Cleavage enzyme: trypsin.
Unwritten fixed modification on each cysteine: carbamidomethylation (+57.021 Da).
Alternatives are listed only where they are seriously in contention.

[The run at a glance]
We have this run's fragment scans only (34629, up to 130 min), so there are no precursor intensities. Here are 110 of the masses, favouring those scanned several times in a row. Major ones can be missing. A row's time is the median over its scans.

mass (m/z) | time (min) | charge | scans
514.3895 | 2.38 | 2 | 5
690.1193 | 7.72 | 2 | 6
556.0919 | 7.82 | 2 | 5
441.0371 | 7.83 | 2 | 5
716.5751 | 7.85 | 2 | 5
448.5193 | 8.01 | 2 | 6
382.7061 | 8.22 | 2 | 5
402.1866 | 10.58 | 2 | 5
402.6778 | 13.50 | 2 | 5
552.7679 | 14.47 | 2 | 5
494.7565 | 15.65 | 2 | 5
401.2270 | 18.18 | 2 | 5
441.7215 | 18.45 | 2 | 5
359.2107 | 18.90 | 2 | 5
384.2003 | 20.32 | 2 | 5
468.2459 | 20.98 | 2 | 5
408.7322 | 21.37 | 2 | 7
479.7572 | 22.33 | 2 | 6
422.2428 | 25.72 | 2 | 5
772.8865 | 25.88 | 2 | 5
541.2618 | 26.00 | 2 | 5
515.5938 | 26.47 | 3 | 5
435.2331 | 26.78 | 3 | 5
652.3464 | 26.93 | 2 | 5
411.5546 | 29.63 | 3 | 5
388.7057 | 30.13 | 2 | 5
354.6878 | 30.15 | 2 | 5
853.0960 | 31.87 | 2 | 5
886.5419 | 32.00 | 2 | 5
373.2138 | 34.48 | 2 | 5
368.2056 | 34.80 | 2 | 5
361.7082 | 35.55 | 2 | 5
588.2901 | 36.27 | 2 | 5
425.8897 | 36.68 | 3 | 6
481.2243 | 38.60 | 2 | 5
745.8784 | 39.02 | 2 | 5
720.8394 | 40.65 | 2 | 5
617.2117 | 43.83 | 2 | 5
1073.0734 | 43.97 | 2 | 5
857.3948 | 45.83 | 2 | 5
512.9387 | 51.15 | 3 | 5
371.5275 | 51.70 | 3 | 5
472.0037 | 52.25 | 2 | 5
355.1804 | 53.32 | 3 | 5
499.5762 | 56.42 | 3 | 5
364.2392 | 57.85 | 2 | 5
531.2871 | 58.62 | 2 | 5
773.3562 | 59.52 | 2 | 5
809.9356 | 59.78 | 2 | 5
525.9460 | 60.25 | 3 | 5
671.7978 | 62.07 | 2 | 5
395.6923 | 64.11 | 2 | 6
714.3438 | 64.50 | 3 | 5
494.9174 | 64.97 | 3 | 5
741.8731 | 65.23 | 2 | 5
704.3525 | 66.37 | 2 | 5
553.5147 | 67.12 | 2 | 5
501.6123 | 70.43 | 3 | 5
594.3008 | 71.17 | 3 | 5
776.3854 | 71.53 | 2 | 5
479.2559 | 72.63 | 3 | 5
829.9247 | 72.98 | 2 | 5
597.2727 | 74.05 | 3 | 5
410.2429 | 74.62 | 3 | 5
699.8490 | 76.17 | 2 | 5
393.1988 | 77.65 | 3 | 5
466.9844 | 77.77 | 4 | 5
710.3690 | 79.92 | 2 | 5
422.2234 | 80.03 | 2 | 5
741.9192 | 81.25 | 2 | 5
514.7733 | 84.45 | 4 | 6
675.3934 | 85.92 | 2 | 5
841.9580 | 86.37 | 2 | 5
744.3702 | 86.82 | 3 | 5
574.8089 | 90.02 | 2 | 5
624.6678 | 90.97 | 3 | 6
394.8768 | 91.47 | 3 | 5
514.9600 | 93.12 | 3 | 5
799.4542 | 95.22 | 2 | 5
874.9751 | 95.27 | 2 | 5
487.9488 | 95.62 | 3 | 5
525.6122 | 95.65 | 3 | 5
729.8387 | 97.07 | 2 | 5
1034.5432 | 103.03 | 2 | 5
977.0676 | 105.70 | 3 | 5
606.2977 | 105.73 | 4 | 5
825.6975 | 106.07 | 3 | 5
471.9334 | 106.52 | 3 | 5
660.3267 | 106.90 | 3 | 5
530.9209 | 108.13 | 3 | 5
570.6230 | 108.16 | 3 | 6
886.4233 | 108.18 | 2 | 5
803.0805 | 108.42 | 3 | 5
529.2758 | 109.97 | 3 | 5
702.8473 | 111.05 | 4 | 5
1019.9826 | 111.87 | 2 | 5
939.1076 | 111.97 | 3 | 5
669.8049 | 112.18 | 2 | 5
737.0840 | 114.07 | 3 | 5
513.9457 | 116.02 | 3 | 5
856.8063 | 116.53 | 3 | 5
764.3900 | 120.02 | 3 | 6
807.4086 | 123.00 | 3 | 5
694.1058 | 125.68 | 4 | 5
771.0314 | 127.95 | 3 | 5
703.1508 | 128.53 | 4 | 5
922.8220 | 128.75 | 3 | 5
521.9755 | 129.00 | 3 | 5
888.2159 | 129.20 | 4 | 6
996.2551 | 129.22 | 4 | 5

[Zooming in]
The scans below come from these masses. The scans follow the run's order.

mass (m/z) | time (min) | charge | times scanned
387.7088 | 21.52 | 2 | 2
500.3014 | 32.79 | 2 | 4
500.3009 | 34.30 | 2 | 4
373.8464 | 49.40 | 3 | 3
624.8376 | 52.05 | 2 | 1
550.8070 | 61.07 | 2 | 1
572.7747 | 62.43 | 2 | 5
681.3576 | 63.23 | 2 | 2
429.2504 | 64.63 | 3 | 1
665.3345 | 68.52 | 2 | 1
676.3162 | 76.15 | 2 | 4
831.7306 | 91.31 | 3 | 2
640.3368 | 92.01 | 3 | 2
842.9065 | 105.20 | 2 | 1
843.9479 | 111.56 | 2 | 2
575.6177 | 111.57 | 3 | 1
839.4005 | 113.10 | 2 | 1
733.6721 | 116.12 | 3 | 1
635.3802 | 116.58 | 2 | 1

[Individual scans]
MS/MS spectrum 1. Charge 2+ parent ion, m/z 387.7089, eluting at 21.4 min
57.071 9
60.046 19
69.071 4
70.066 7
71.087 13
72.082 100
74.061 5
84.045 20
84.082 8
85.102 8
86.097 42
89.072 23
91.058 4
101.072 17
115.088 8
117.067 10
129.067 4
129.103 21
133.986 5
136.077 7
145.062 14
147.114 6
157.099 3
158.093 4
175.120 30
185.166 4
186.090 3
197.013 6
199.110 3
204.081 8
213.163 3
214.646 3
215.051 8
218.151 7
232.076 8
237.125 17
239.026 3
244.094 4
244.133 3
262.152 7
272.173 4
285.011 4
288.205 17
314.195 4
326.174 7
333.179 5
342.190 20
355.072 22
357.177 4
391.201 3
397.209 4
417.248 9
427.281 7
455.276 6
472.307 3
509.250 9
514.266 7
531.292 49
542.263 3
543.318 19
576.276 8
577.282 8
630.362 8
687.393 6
Assigned peaks: 175.120 is y1+ +R, 288.205 is y2+ +I, 417.248 is y3+ +E, 531.292 is y4+ +N, 630.362 is y5+ +V, 145.062 is b2+ +SG, 244.133 is b3+ +V, 158.093 is y1-NH3+, 514.266 is y4-NH3+, 60.046 is a1+, 117.067 is a2+, 129.103 is int GV-CO, 157.099 is int GV, 244.094 is int NE, 357.177 is int NEI, 72.082 is imm V, 84.045 is imm E-H2O, 86.097 is imm L/I
Potential peptides: {"SGVNEIR": "98%"}

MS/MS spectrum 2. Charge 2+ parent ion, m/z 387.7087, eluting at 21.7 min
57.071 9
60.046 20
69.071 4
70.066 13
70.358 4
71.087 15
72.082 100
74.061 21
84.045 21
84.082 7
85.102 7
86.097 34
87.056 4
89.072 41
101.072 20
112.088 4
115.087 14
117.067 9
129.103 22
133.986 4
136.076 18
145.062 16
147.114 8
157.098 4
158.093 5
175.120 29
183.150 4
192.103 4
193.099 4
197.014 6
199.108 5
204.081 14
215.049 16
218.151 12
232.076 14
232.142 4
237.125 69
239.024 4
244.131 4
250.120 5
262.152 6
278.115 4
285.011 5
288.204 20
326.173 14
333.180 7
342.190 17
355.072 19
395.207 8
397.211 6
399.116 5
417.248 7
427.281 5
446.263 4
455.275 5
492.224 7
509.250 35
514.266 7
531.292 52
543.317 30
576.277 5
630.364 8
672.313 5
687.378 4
The same precursor as scan 1 and at about the same time. The peaks in common include that scan's b2+, b3+, y1+, y2+, y3+, y4+ and y5+.
Assigned peaks: 175.120 is y1+ +R, 288.204 is y2+ +I, 417.248 is y3+ +E, 531.292 is y4+ +N, 630.364 is y5+ +V, 687.378 is y6+ +G, 145.062 is b2+ +SG, 244.131 is b3+ +V, 158.093 is y1-NH3+, 514.266 is y4-NH3+, 60.046 is a1+, 117.067 is a2+, 72.082 is imm V, 84.045 is imm E-H2O, 86.097 is imm L/I, 87.056 is imm N, 112.088 is imm R-NH3
Potential peptides: {"SGVNEIR": "99%"}

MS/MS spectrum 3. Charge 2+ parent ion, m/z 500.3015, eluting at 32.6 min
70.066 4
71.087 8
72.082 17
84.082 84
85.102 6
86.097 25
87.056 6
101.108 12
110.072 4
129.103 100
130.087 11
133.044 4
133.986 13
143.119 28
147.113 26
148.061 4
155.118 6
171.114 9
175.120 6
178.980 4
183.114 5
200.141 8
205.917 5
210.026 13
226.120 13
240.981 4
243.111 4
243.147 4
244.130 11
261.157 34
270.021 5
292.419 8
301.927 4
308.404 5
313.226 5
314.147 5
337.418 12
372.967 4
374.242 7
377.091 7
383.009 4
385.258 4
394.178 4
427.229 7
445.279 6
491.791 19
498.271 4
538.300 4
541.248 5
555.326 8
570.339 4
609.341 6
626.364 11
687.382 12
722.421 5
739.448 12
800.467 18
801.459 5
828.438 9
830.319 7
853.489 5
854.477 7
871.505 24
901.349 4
Assigned peaks: 147.113 is y1+ +K, 261.157 is y2+ +N, 374.242 is y3+ +I, 445.279 is y4+ +A, 687.382 is y6+ +NQ, 800.467 is y7+ +L, 871.505 is y8+ +A, 200.141 is b2+ +KA, 313.226 is b3+ +L, 555.326 is b5+ +NQ, 626.364 is b6+ +A, 739.448 is b7+ +I, 853.489 is b8+ +N, 129.103 is y1-H2O+, 130.087 is y1-NH3+, 243.147 is y2-H2O+, 244.130 is y2-NH3+, 854.477 is y8-NH3+, 183.114 is b2-NH3+, 538.300 is b5-NH3+, 609.341 is b6-NH3+, 722.421 is b7-NH3+, 101.108 is a1+, 491.791 is precursor-NH3++, 314.147 is int NQA, 427.229 is int ALNQ, 84.082 is imm K-NH3, 86.097 is imm L/I, 87.056 is imm N
Potential peptides: {"KALNQAINK": "99%"}

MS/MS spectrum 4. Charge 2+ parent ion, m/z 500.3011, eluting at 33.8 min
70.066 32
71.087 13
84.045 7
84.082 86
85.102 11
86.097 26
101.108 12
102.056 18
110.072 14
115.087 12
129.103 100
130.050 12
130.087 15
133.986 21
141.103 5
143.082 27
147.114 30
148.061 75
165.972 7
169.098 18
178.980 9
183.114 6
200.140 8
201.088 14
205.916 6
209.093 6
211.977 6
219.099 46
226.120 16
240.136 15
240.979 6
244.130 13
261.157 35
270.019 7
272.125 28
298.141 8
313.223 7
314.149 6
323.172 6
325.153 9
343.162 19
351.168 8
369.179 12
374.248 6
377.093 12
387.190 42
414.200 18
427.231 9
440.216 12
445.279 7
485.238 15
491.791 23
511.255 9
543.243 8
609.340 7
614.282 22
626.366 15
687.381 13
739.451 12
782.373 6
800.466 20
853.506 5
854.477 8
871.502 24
The same precursor as scan 3. Shared peaks include scan 3's b6+, b7+, y1+, y2+, y4+, y6+, y7+ and y8+.
Assigned peaks: 147.114 is y1+ +K, 261.157 is y2+ +N, 445.279 is y4+ +AI, 687.381 is y6+ +NQ, 800.466 is y7+ +L, 871.502 is y8+ +A, 200.140 is b2+ +KA, 313.223 is b3+ +L, 626.366 is b6+ +NQA, 739.451 is b7+ +I, 129.103 is y1-H2O+, 130.087 is y1-NH3+, 244.130 is y2-NH3+, 854.477 is y8-NH3+, 183.114 is b2-NH3+, 609.340 is b6-NH3+, 101.108 is a1+, 491.791 is precursor-NH3++, 314.149 is int NQA, 427.231 is int ALNQ, 84.045 is imm Q-NH3, 84.082 is imm K-NH3, 86.097 is imm L/I
Potential peptides: {"KALNQAINK": "99%"}
Likely co-fragmented peptide: AAEAAAEPAAE, 2+, precursor 500.73. Ions: 143.082 is b2+, 148.061 is y1+, 219.099 is y2+, 272.125 is b3+, 343.162 is b4+, 387.190 is y4+, 414.200 is b5+, 485.238 is b6+, 614.282 is b7+, 782.373 is b9+

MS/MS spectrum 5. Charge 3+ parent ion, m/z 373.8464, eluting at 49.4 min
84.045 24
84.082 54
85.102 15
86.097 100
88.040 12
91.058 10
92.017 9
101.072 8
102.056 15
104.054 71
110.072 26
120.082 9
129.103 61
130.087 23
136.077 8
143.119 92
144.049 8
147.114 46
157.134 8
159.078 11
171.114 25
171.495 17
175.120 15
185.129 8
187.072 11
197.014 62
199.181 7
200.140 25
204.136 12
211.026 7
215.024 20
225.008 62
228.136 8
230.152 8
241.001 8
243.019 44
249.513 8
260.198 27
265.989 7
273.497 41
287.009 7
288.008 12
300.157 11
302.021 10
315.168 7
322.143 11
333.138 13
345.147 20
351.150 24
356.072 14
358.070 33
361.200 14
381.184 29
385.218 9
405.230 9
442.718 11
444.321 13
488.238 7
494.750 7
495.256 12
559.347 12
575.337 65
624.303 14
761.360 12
Assigned peaks: 147.114 is y1+ +K, 204.136 is y2+ +G, 495.256 is y4+ +YQ, 624.303 is y5+ +E, 761.360 is y6+ +H, 381.184 is y6++, 494.750 is y8++ +NI, 129.103 is y1-H2O+, 130.087 is y1-NH3+, 315.168 is y3-NH3+, 84.045 is imm E-H2O, 84.082 is imm K-NH3, 86.097 is imm L/I, 101.072 is imm Q, 102.056 is imm E, 104.054 is imm M, 110.072 is imm H, 136.077 is imm Y
Potential peptides: {"MNIHEYQGK": "99%"}

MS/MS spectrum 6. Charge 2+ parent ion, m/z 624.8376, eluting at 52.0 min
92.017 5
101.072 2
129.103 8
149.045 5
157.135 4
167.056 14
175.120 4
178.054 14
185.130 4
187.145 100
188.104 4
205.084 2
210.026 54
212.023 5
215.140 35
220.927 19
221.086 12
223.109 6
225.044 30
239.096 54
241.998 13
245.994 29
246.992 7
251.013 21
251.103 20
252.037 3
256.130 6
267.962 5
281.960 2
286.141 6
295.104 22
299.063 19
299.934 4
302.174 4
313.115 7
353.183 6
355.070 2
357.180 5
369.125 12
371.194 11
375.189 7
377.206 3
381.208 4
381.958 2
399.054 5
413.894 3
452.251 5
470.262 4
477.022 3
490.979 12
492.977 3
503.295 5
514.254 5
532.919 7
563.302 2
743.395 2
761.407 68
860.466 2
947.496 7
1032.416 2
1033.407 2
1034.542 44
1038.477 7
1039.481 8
Assigned peaks: 377.206 is y3+ +ETK, 563.302 is y5+ +SV, 761.407 is y7+ +PT, 381.208 is y7++, 860.466 is y8+ +V, 947.496 is y9+ +S, 1034.542 is y10+ +S, 215.140 is b2+ +TI, 302.174 is b3+ +S, 129.103 is y1-H2O+, 743.395 is y7-H2O+, 371.194 is b4-H2O+, 470.262 is b5-H2O+, 187.145 is a2+, 286.141 is int PTS, 514.254 is int PTSVE
Potential peptides: {"TISSVPTSVETK": "99%"}

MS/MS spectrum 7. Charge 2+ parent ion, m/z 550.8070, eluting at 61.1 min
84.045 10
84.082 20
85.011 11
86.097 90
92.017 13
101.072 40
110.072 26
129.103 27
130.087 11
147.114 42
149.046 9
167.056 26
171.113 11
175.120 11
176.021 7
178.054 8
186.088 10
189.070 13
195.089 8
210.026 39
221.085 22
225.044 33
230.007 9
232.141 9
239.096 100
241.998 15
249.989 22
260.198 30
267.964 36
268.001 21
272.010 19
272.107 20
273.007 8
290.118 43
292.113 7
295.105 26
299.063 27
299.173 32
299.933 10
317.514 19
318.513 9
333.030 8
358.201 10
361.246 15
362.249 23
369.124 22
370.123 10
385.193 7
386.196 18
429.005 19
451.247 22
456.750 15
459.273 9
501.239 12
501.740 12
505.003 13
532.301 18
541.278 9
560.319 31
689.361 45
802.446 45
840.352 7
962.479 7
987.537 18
Assigned peaks: 175.120 is y1+ +R, 232.141 is y2+ +G, 459.273 is y4+ +NL, 560.319 is y5+ +T, 689.361 is y6+ +E, 802.446 is y7+ +L, 171.113 is b2+ +LG, 299.173 is b3+ +Q, 456.750 is y8-H2O++, 84.045 is imm E-H2O, 86.097 is imm L/I, 101.072 is imm Q
Potential peptides: {"LGQLETNLGR": "99%"}

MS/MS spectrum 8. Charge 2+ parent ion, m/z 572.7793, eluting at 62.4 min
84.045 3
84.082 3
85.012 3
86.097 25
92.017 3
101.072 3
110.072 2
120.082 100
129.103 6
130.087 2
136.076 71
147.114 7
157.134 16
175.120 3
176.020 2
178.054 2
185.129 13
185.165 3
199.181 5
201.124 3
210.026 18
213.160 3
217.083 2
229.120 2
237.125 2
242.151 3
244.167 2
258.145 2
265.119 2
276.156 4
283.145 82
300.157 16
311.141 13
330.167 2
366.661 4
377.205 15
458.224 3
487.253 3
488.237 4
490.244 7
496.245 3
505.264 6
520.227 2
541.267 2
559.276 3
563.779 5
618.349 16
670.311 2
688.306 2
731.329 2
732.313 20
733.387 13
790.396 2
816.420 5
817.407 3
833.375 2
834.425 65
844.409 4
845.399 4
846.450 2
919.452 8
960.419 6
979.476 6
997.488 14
Assigned peaks: 147.114 is y1+ +K, 276.156 is y2+ +E, 377.205 is y3+ +T, 505.264 is y4+ +Q, 618.349 is y5+ +L, 834.425 is y7+ +TD, 997.488 is y8+ +Y, 311.141 is b2+ +FY, 129.103 is y1-H2O+, 130.087 is y1-NH3+, 258.145 is y2-H2O+, 487.253 is y4-H2O+, 488.237 is y4-NH3+, 816.420 is y7-H2O+, 979.476 is y8-H2O+, 490.244 is y8-H2O++, 283.145 is a2+, 563.779 is precursor-H2O++, 201.124 is int DL-CO, 217.083 is int TD, 229.120 is int DL, 237.125 is int YT-CO, 242.151 is int LQ, 265.119 is int YT, 330.167 is int TDL, 458.224 is int TDLQ, 84.045 is imm E-H2O, 84.082 is imm K-NH3, 86.097 is imm L/I, 101.072 is imm Q, 120.082 is imm F, 136.076 is imm Y
Potential peptides: {"FYTDLQTEK": "99%"}

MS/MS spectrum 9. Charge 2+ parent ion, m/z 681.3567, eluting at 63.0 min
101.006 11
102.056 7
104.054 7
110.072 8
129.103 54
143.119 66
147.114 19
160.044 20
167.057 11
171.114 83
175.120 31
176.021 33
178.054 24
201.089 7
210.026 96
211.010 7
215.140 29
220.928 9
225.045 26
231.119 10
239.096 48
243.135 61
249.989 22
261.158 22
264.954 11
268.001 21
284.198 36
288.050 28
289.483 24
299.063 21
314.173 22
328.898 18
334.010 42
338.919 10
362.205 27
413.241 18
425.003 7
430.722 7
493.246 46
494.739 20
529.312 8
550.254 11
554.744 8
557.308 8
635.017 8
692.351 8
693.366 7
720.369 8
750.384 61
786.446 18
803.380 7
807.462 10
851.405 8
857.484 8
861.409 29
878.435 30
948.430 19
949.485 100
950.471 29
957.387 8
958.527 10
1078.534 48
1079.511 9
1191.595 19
Assigned peaks: 147.114 is y1+ +K, 261.158 is y2+ +N, 362.205 is y3+ +T, 493.246 is y4+ +M, 693.366 is y6+ +SI, 750.384 is y7+ +G, 878.435 is y8+ +Q, 949.485 is y9+ +A, 1078.534 is y10+ +E, 171.114 is b2+ +AV, 284.198 is b3+ +L, 413.241 is b4+ +E, 129.103 is y1-H2O+, 861.409 is y8-NH3+, 430.722 is y8-H2O++, 143.119 is a2+, 201.089 is int EA, 215.140 is int LE-CO, 243.135 is int LE, 314.173 is int LEA, 102.056 is imm E, 104.054 is imm M
Potential peptides: {"AVLEAQGSIMTNK": "99%"}

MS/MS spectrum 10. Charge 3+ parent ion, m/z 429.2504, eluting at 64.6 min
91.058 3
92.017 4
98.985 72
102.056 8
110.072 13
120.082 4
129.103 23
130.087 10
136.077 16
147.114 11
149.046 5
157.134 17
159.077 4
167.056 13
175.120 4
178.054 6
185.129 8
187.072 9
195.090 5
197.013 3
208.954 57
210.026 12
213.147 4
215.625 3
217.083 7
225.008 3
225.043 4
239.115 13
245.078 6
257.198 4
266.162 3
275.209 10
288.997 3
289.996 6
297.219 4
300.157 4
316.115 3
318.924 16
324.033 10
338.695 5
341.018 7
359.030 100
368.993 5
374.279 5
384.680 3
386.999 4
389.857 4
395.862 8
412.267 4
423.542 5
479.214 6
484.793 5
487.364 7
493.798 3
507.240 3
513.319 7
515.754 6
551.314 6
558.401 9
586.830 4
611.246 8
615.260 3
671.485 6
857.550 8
Assigned peaks: 147.114 is y1+ +K, 275.209 is y2+ +K, 374.279 is y3+ +V, 487.364 is y4+ +L, 558.401 is y5+ +A, 671.485 is y6+ +I, 857.550 is y8+ +GE, 493.798 is y9++ +E, 551.314 is y10++ +D, 586.830 is y11++ +A, 185.129 is b2+ +LA, 300.157 is b3+ +D, 615.260 is b6+ +EGE, 129.103 is y1-H2O+, 130.087 is y1-NH3+, 257.198 is y2-H2O+, 484.793 is y9-H2O++, 157.134 is a2+, 102.056 is imm E
Potential peptides: {"LADEGEIALVKK": "99%"}

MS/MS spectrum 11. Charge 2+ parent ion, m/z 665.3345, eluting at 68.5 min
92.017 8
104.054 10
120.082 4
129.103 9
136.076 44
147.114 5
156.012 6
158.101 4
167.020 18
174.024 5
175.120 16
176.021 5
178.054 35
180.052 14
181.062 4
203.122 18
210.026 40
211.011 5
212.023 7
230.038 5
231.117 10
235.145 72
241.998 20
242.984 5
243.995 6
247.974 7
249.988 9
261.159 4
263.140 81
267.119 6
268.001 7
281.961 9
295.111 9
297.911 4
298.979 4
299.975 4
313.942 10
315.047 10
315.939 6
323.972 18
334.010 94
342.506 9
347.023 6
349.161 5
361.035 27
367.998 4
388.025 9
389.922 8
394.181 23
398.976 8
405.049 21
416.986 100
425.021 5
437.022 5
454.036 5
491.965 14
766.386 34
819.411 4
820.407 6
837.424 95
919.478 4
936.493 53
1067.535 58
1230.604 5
Assigned peaks: 175.120 is y1+ +R, 766.386 is y6+, 837.424 is y7+ +A, 936.493 is y8+ +V, 1067.535 is y9+ +M, 1230.604 is y10+ +Y, 263.140 is b2+ +VY, 394.181 is b3+ +M, 819.411 is y7-H2O+, 235.145 is a2+, 203.122 is int MV-CO, 231.117 is int MV, 267.119 is int YM-CO, 295.111 is int YM, 104.054 is imm M, 136.076 is imm Y
Potential peptides: {"VYMVATNNYVR": "99%"}

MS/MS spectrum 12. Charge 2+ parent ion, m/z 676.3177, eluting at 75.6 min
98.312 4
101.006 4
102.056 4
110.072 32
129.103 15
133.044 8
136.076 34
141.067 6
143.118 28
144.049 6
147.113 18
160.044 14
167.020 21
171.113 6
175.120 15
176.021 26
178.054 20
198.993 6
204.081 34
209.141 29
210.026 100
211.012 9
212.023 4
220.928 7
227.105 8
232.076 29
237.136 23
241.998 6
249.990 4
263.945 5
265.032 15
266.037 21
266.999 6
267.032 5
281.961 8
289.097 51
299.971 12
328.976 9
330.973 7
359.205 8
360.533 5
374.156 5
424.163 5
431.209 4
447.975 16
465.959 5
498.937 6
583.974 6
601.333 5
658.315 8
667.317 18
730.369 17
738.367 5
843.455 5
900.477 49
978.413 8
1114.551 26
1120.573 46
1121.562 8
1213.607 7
Assigned peaks: 175.120 is y1+ +R, 359.205 is y3+ +SP, 601.333 is y5+ +LE, 730.369 is y6+ +E, 843.455 is y7+ +L, 900.477 is y8+ +G, 1120.573 is y10+ +GY, 232.076 is b2+ +CA, 289.097 is b3+ +G, 133.044 is a1+, 204.081 is a2+, 667.317 is precursor-H2O++, 102.056 is imm E, 136.076 is imm Y
Potential peptides: {"CAGYGLELESPR": "99%"}

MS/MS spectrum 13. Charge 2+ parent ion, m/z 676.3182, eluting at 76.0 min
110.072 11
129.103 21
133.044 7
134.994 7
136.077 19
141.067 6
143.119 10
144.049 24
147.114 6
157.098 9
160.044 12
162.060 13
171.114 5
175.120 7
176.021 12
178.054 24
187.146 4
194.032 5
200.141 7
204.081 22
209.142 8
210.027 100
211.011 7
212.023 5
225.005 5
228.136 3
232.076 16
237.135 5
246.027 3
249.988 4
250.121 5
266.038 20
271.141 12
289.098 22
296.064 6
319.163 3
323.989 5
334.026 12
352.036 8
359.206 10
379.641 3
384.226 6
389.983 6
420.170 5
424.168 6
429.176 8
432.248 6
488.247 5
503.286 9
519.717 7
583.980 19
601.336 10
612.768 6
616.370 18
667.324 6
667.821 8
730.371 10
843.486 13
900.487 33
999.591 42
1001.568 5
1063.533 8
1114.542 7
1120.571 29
Same precursor as scan 12 and at about the same time. The peaks in common include that scan's b2+, b3+, y1+, y3+, y5+, y6+, y8+ and y10+.
Assigned peaks: 175.120 is y1+ +R, 359.206 is y3+ +SP, 488.247 is y4+ +E, 601.336 is y5+ +L, 730.371 is y6+ +E, 900.487 is y8+ +GL, 1120.571 is y10+ +GY, 232.076 is b2+ +CA, 289.098 is b3+ +G, 133.044 is a1+, 204.081 is a2+, 667.324 is precursor-H2O++, 136.077 is imm Y, 667.821 is precursor-H2O++ 13C
Potential peptides: {"CAGYGLELESPR": "99%"}

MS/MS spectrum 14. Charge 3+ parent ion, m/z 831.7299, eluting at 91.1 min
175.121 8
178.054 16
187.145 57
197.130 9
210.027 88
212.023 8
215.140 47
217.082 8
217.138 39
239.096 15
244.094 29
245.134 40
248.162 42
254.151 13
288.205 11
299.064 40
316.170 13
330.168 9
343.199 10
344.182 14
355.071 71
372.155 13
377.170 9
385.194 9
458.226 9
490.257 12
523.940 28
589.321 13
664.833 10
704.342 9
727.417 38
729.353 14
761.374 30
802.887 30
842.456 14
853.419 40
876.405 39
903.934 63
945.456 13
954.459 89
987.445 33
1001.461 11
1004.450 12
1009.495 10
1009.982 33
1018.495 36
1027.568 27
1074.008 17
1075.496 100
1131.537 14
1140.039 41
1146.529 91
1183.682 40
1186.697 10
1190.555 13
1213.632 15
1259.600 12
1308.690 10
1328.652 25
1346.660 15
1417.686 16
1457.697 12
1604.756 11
Assigned peaks: 248.162 is y2+ +TK, 842.456 is y7+, 1027.568 is y9+ +GK, 1213.632 is y11+ +GE, 1328.652 is y12+ +D, 664.833 is y12++, 1457.697 is y13+ +E, 729.353 is y13++, 1604.756 is y14+ +F, 802.887 is y14++, 853.419 is y15++ +T, 903.934 is y16++ +T, 954.459 is y17++ +T, 1018.495 is y18++ +Q, 1140.039 is y20++ +DQ, 1190.555 is y21++ +T, 215.140 is b2+ +LT, 330.168 is b3+ +D, 458.226 is b4+ +Q, 945.456 is y17-H2O++, 1009.495 is y18-H2O++, 1009.982 is y18-NH3++, 1074.008 is y19-NH3++, 197.130 is b2-H2O+, 187.145 is a2+, 217.082 is int TD, 244.094 is int DQ, 372.155 is int DQQ
Potential peptides: {"LTDQQTTTFEDGEGKNFSFVTK": "99%"}

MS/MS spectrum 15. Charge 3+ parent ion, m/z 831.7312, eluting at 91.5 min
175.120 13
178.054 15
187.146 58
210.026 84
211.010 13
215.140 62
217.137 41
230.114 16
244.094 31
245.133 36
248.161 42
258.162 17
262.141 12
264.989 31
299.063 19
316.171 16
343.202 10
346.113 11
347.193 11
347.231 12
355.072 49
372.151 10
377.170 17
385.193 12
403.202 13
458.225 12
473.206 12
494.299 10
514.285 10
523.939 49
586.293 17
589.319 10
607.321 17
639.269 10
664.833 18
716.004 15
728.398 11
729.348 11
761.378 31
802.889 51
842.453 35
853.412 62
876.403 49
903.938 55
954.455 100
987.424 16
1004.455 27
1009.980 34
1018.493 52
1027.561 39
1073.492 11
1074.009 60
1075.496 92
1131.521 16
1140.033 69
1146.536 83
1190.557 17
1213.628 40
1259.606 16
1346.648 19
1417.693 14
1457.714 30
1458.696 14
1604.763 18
Same precursor as scan 14 and at about the same time. The peaks in common include that scan's y14+, y14++, y15++, y16++, y17++, y18++, y20++ and y21++.
Assigned peaks: 248.161 is y2+ +TK, 347.231 is y3+ +V, 494.299 is y4+ +F, 728.398 is y6+ +FS, 842.453 is y7+ +N, 1027.561 is y9+ +GK, 514.285 is y9++, 1213.628 is y11+ +GE, 607.321 is y11++, 664.833 is y12++ +D, 1457.714 is y13+ +E, 729.348 is y13++, 1604.763 is y14+ +F, 802.889 is y14++, 853.412 is y15++ +T, 903.938 is y16++ +T, 954.455 is y17++ +T, 1018.493 is y18++ +Q, 1140.033 is y20++ +DQ, 1190.557 is y21++ +T, 215.140 is b2+ +LT, 458.225 is b4+ +DQ, 586.293 is b5+ +Q, 1009.980 is y18-NH3++, 1074.009 is y19-NH3++, 1131.521 is y20-NH3++, 187.146 is a2+, 230.114 is int QT, 244.094 is int DQ, 372.151 is int DQQ
Potential peptides: {"LTDQQTTTFEDGEGKNFSFVTK": "99%"}
Likely co-fragmented peptide: LMASLAAQDGDVIDDK, 2+, precursor 831.41. Ions: 245.133 is b2+, 262.141 is y2+, 316.171 is b3+, 377.170 is y3+, 403.202 is b4+, 589.319 is y5+, 876.403 is y8+, 1004.455 is y9+, 1075.496 is y10+, 1146.536 is y11+, 1346.648 is y13+, 1417.693 is y14+

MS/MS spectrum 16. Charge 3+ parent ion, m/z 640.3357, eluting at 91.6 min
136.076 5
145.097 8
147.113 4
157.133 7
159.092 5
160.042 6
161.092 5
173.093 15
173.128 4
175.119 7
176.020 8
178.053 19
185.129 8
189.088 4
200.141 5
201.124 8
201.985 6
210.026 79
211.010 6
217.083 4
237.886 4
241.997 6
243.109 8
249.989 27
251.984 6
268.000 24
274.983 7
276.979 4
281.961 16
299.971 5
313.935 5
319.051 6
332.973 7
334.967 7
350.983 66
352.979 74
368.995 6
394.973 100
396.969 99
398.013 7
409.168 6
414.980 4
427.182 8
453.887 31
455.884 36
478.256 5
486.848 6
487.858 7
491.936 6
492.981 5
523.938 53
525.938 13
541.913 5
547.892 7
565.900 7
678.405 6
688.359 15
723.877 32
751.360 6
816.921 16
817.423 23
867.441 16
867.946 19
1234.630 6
Assigned peaks: none made
Potential peptides: unknown

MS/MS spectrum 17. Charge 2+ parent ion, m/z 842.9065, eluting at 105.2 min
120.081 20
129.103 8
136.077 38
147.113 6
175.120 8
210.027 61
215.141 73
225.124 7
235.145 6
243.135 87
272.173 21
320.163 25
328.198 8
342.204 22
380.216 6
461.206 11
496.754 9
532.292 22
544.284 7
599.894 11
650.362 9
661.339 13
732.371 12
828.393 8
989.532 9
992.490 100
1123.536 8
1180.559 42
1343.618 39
Assigned peaks: 147.113 is y1+ +K, 532.292 is y4+ +WQA, 661.339 is y5+ +E, 732.371 is y6+ +A, 992.490 is y8+ +PY, 496.754 is y8++, 1123.536 is y9+ +M, 1180.559 is y10+ +G, 1343.618 is y11+ +Y, 243.135 is b2+ +EI, 342.204 is b3+ +V, 129.103 is y1-H2O+, 328.198 is y3-H2O+, 225.124 is b2-H2O+, 544.284 is b5-H2O+, 215.141 is a2+, 320.163 is int VYG, 461.206 is int PYAE, 136.077 is imm Y
Potential peptides: {"EIVYGMPYAEWQAK": "99%"}

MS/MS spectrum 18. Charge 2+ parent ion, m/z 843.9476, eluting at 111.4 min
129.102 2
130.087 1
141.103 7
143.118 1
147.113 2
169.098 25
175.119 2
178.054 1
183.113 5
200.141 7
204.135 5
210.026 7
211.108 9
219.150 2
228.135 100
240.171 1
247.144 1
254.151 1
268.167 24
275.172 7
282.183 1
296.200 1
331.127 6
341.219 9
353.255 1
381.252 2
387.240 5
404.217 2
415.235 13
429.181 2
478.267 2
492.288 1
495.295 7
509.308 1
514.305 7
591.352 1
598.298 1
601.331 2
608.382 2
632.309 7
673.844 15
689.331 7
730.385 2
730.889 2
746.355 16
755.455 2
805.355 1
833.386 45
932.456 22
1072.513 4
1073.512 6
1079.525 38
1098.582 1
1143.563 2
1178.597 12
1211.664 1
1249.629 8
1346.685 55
Assigned peaks: 147.113 is y1+ +K, 204.135 is y2+ +G, 275.172 is y3+ +A, 404.217 is y4+ +E, 632.309 is y6+ +PM, 689.331 is y7+ +G, 746.355 is y8+ +G, 833.386 is y9+ +S, 932.456 is y10+ +V, 1079.525 is y11+ +F, 1178.597 is y12+ +V, 1249.629 is y13+ +A, 1346.685 is y14+ +P, 673.844 is y14++, 730.385 is y15++ +I, 228.135 is b2+ +LN, 341.219 is b3+ +I, 509.308 is b5+ +PA, 608.382 is b6+ +V, 755.455 is b7+ +F, 129.102 is y1-H2O+, 130.087 is y1-NH3+, 211.108 is b2-NH3+, 492.288 is b5-NH3+, 591.352 is b6-NH3+, 200.141 is a2+, 141.103 is int PA-CO, 169.098 is int PA, 219.150 is int VF-CO, 247.144 is int VF, 268.167 is int PAV, 282.183 is int IPA, 381.252 is int IPAV, 415.235 is int PAVF, 429.181 is int PMEA, 514.305 is int PAVFV, 730.889 is y15++ 13C
Potential peptides: {"LNIPAVFVSGGPMEAGK": "99%"}

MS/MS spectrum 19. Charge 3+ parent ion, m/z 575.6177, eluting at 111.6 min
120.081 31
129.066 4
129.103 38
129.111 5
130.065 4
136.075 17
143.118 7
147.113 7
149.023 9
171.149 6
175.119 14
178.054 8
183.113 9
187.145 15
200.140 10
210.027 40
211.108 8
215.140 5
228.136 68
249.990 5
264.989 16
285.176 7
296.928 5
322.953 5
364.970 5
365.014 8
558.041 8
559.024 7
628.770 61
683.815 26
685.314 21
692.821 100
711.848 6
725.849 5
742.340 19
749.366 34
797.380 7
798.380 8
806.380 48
Assigned peaks: 147.113 is y1+ +K, 692.821 is y14++, 749.366 is y15++ +I, 806.380 is y16++ +N, 228.136 is b2+ +LN, 129.103 is y1-H2O+, 683.815 is y14-H2O++, 797.380 is y16-H2O++, 211.108 is b2-NH3+, 200.140 is a2+, 129.066 is int AG, 120.081 is imm F
Potential peptides: {"LNIPAVFVSGGPMEAGK and a calcium ion in place of two protons (+37.947 Da), position not fixed by the fragments": "40%"}

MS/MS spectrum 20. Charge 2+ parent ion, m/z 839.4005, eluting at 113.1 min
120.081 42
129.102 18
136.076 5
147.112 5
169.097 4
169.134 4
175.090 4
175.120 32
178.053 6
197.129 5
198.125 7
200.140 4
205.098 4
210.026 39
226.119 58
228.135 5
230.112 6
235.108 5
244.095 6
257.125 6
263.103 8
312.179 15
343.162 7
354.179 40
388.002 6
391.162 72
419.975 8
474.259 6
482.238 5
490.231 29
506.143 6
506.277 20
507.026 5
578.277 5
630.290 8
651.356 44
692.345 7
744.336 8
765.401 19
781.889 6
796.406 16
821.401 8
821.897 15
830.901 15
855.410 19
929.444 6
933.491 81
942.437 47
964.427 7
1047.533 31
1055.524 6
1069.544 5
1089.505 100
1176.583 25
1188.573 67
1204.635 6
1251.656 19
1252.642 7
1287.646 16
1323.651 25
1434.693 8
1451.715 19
Assigned peaks: 175.120 is y1+ +R, 506.277 is y4+ +TMV, 692.345 is y6+ +AD, 855.410 is y7+ +Y, 942.437 is y8+ +S, 1089.505 is y9+ +F, 1188.573 is y10+ +V, 1287.646 is y11+ +V, 263.103 is b2+ +FD, 391.162 is b3+ +Q, 490.231 is b4+ +V, 235.108 is a2+, 200.140 is int QV-CO, 228.135 is int QV, 244.095 is int DQ, 343.162 is int DQV, 120.081 is imm F, 136.076 is imm Y
Potential peptides: {"FDQVVFSYADTMVR": "99%"}

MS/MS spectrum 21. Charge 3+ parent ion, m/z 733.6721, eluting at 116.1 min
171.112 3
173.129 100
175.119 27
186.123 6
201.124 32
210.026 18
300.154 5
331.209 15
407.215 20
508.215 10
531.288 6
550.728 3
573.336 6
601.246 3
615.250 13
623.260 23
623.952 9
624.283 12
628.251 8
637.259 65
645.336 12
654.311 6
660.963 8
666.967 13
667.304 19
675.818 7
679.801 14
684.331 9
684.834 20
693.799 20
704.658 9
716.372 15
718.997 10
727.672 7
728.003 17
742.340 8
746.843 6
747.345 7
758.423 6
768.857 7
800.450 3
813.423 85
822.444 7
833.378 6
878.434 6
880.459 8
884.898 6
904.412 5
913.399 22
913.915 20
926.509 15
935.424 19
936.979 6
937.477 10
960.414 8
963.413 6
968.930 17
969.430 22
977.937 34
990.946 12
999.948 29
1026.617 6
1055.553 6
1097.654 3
Assigned peaks: none made
Potential peptides: none found

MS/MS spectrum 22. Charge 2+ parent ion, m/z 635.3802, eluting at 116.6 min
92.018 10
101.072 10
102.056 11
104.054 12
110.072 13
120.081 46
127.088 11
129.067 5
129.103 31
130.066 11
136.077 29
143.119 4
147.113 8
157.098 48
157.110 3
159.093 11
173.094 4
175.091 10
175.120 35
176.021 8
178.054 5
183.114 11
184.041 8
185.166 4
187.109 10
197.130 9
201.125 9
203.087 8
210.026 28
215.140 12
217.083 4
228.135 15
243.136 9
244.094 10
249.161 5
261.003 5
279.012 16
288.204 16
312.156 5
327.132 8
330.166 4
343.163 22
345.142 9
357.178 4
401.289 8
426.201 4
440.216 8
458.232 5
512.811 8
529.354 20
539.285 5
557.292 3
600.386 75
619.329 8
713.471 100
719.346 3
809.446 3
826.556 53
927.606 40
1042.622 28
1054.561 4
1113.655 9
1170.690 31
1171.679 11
Assigned peaks: 175.120 is y1+ +R, 288.204 is y2+ +I, 401.289 is y3+ +I, 600.386 is y5+ +AQ, 713.471 is y6+ +L, 826.556 is y7+ +L, 927.606 is y8+ +T, 1042.622 is y9+ +D, 1170.690 is y11+ +GA, 157.098 is b2+ +VG, 228.135 is b3+ +A, 343.163 is b4+ +D, 557.292 is b6+ +TL, 157.110 is y1-H2O+, 512.811 is y9-H2O++, 426.201 is b5-H2O+, 539.285 is b6-H2O+, 129.103 is a2+, 129.067 is int GA, 197.130 is int TL-H2O, 215.140 is int TL, 217.083 is int DT, 244.094 is int GAD, 312.156 is int DTL-H2O, 330.166 is int DTL, 345.142 is int GADT, 101.072 is imm Q
Potential peptides: {"VGADTLLAQIIR": "99%"}

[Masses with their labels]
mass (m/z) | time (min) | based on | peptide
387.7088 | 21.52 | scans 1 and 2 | SGVNEIR
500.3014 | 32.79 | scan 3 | KALNQAINK
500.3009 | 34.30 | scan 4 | KALNQAINK
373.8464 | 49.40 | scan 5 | MNIHEYQGK
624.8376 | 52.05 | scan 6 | TISSVPTSVETK
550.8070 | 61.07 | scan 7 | LGQLETNLGR
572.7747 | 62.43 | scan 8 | FYTDLQTEK
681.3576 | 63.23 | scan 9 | AVLEAQGSIMTNK
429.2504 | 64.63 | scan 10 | LADEGEIALVKK
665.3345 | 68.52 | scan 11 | VYMVATNNYVR
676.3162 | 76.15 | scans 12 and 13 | CAGYGLELESPR
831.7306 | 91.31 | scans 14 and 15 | LTDQQTTTFEDGEGKNFSFVTK
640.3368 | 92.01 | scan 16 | unassigned
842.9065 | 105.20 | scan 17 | EIVYGMPYAEWQAK
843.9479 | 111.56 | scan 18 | LNIPAVFVSGGPMEAGK
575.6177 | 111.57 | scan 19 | LNIPAVFVSGGPMEAGK + a calcium ion in place of two protons (+37.947 Da) (site open) (only a guess)
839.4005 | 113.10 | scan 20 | FDQVVFSYADTMVR
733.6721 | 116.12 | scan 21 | unassigned
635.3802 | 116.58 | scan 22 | VGADTLLAQIIR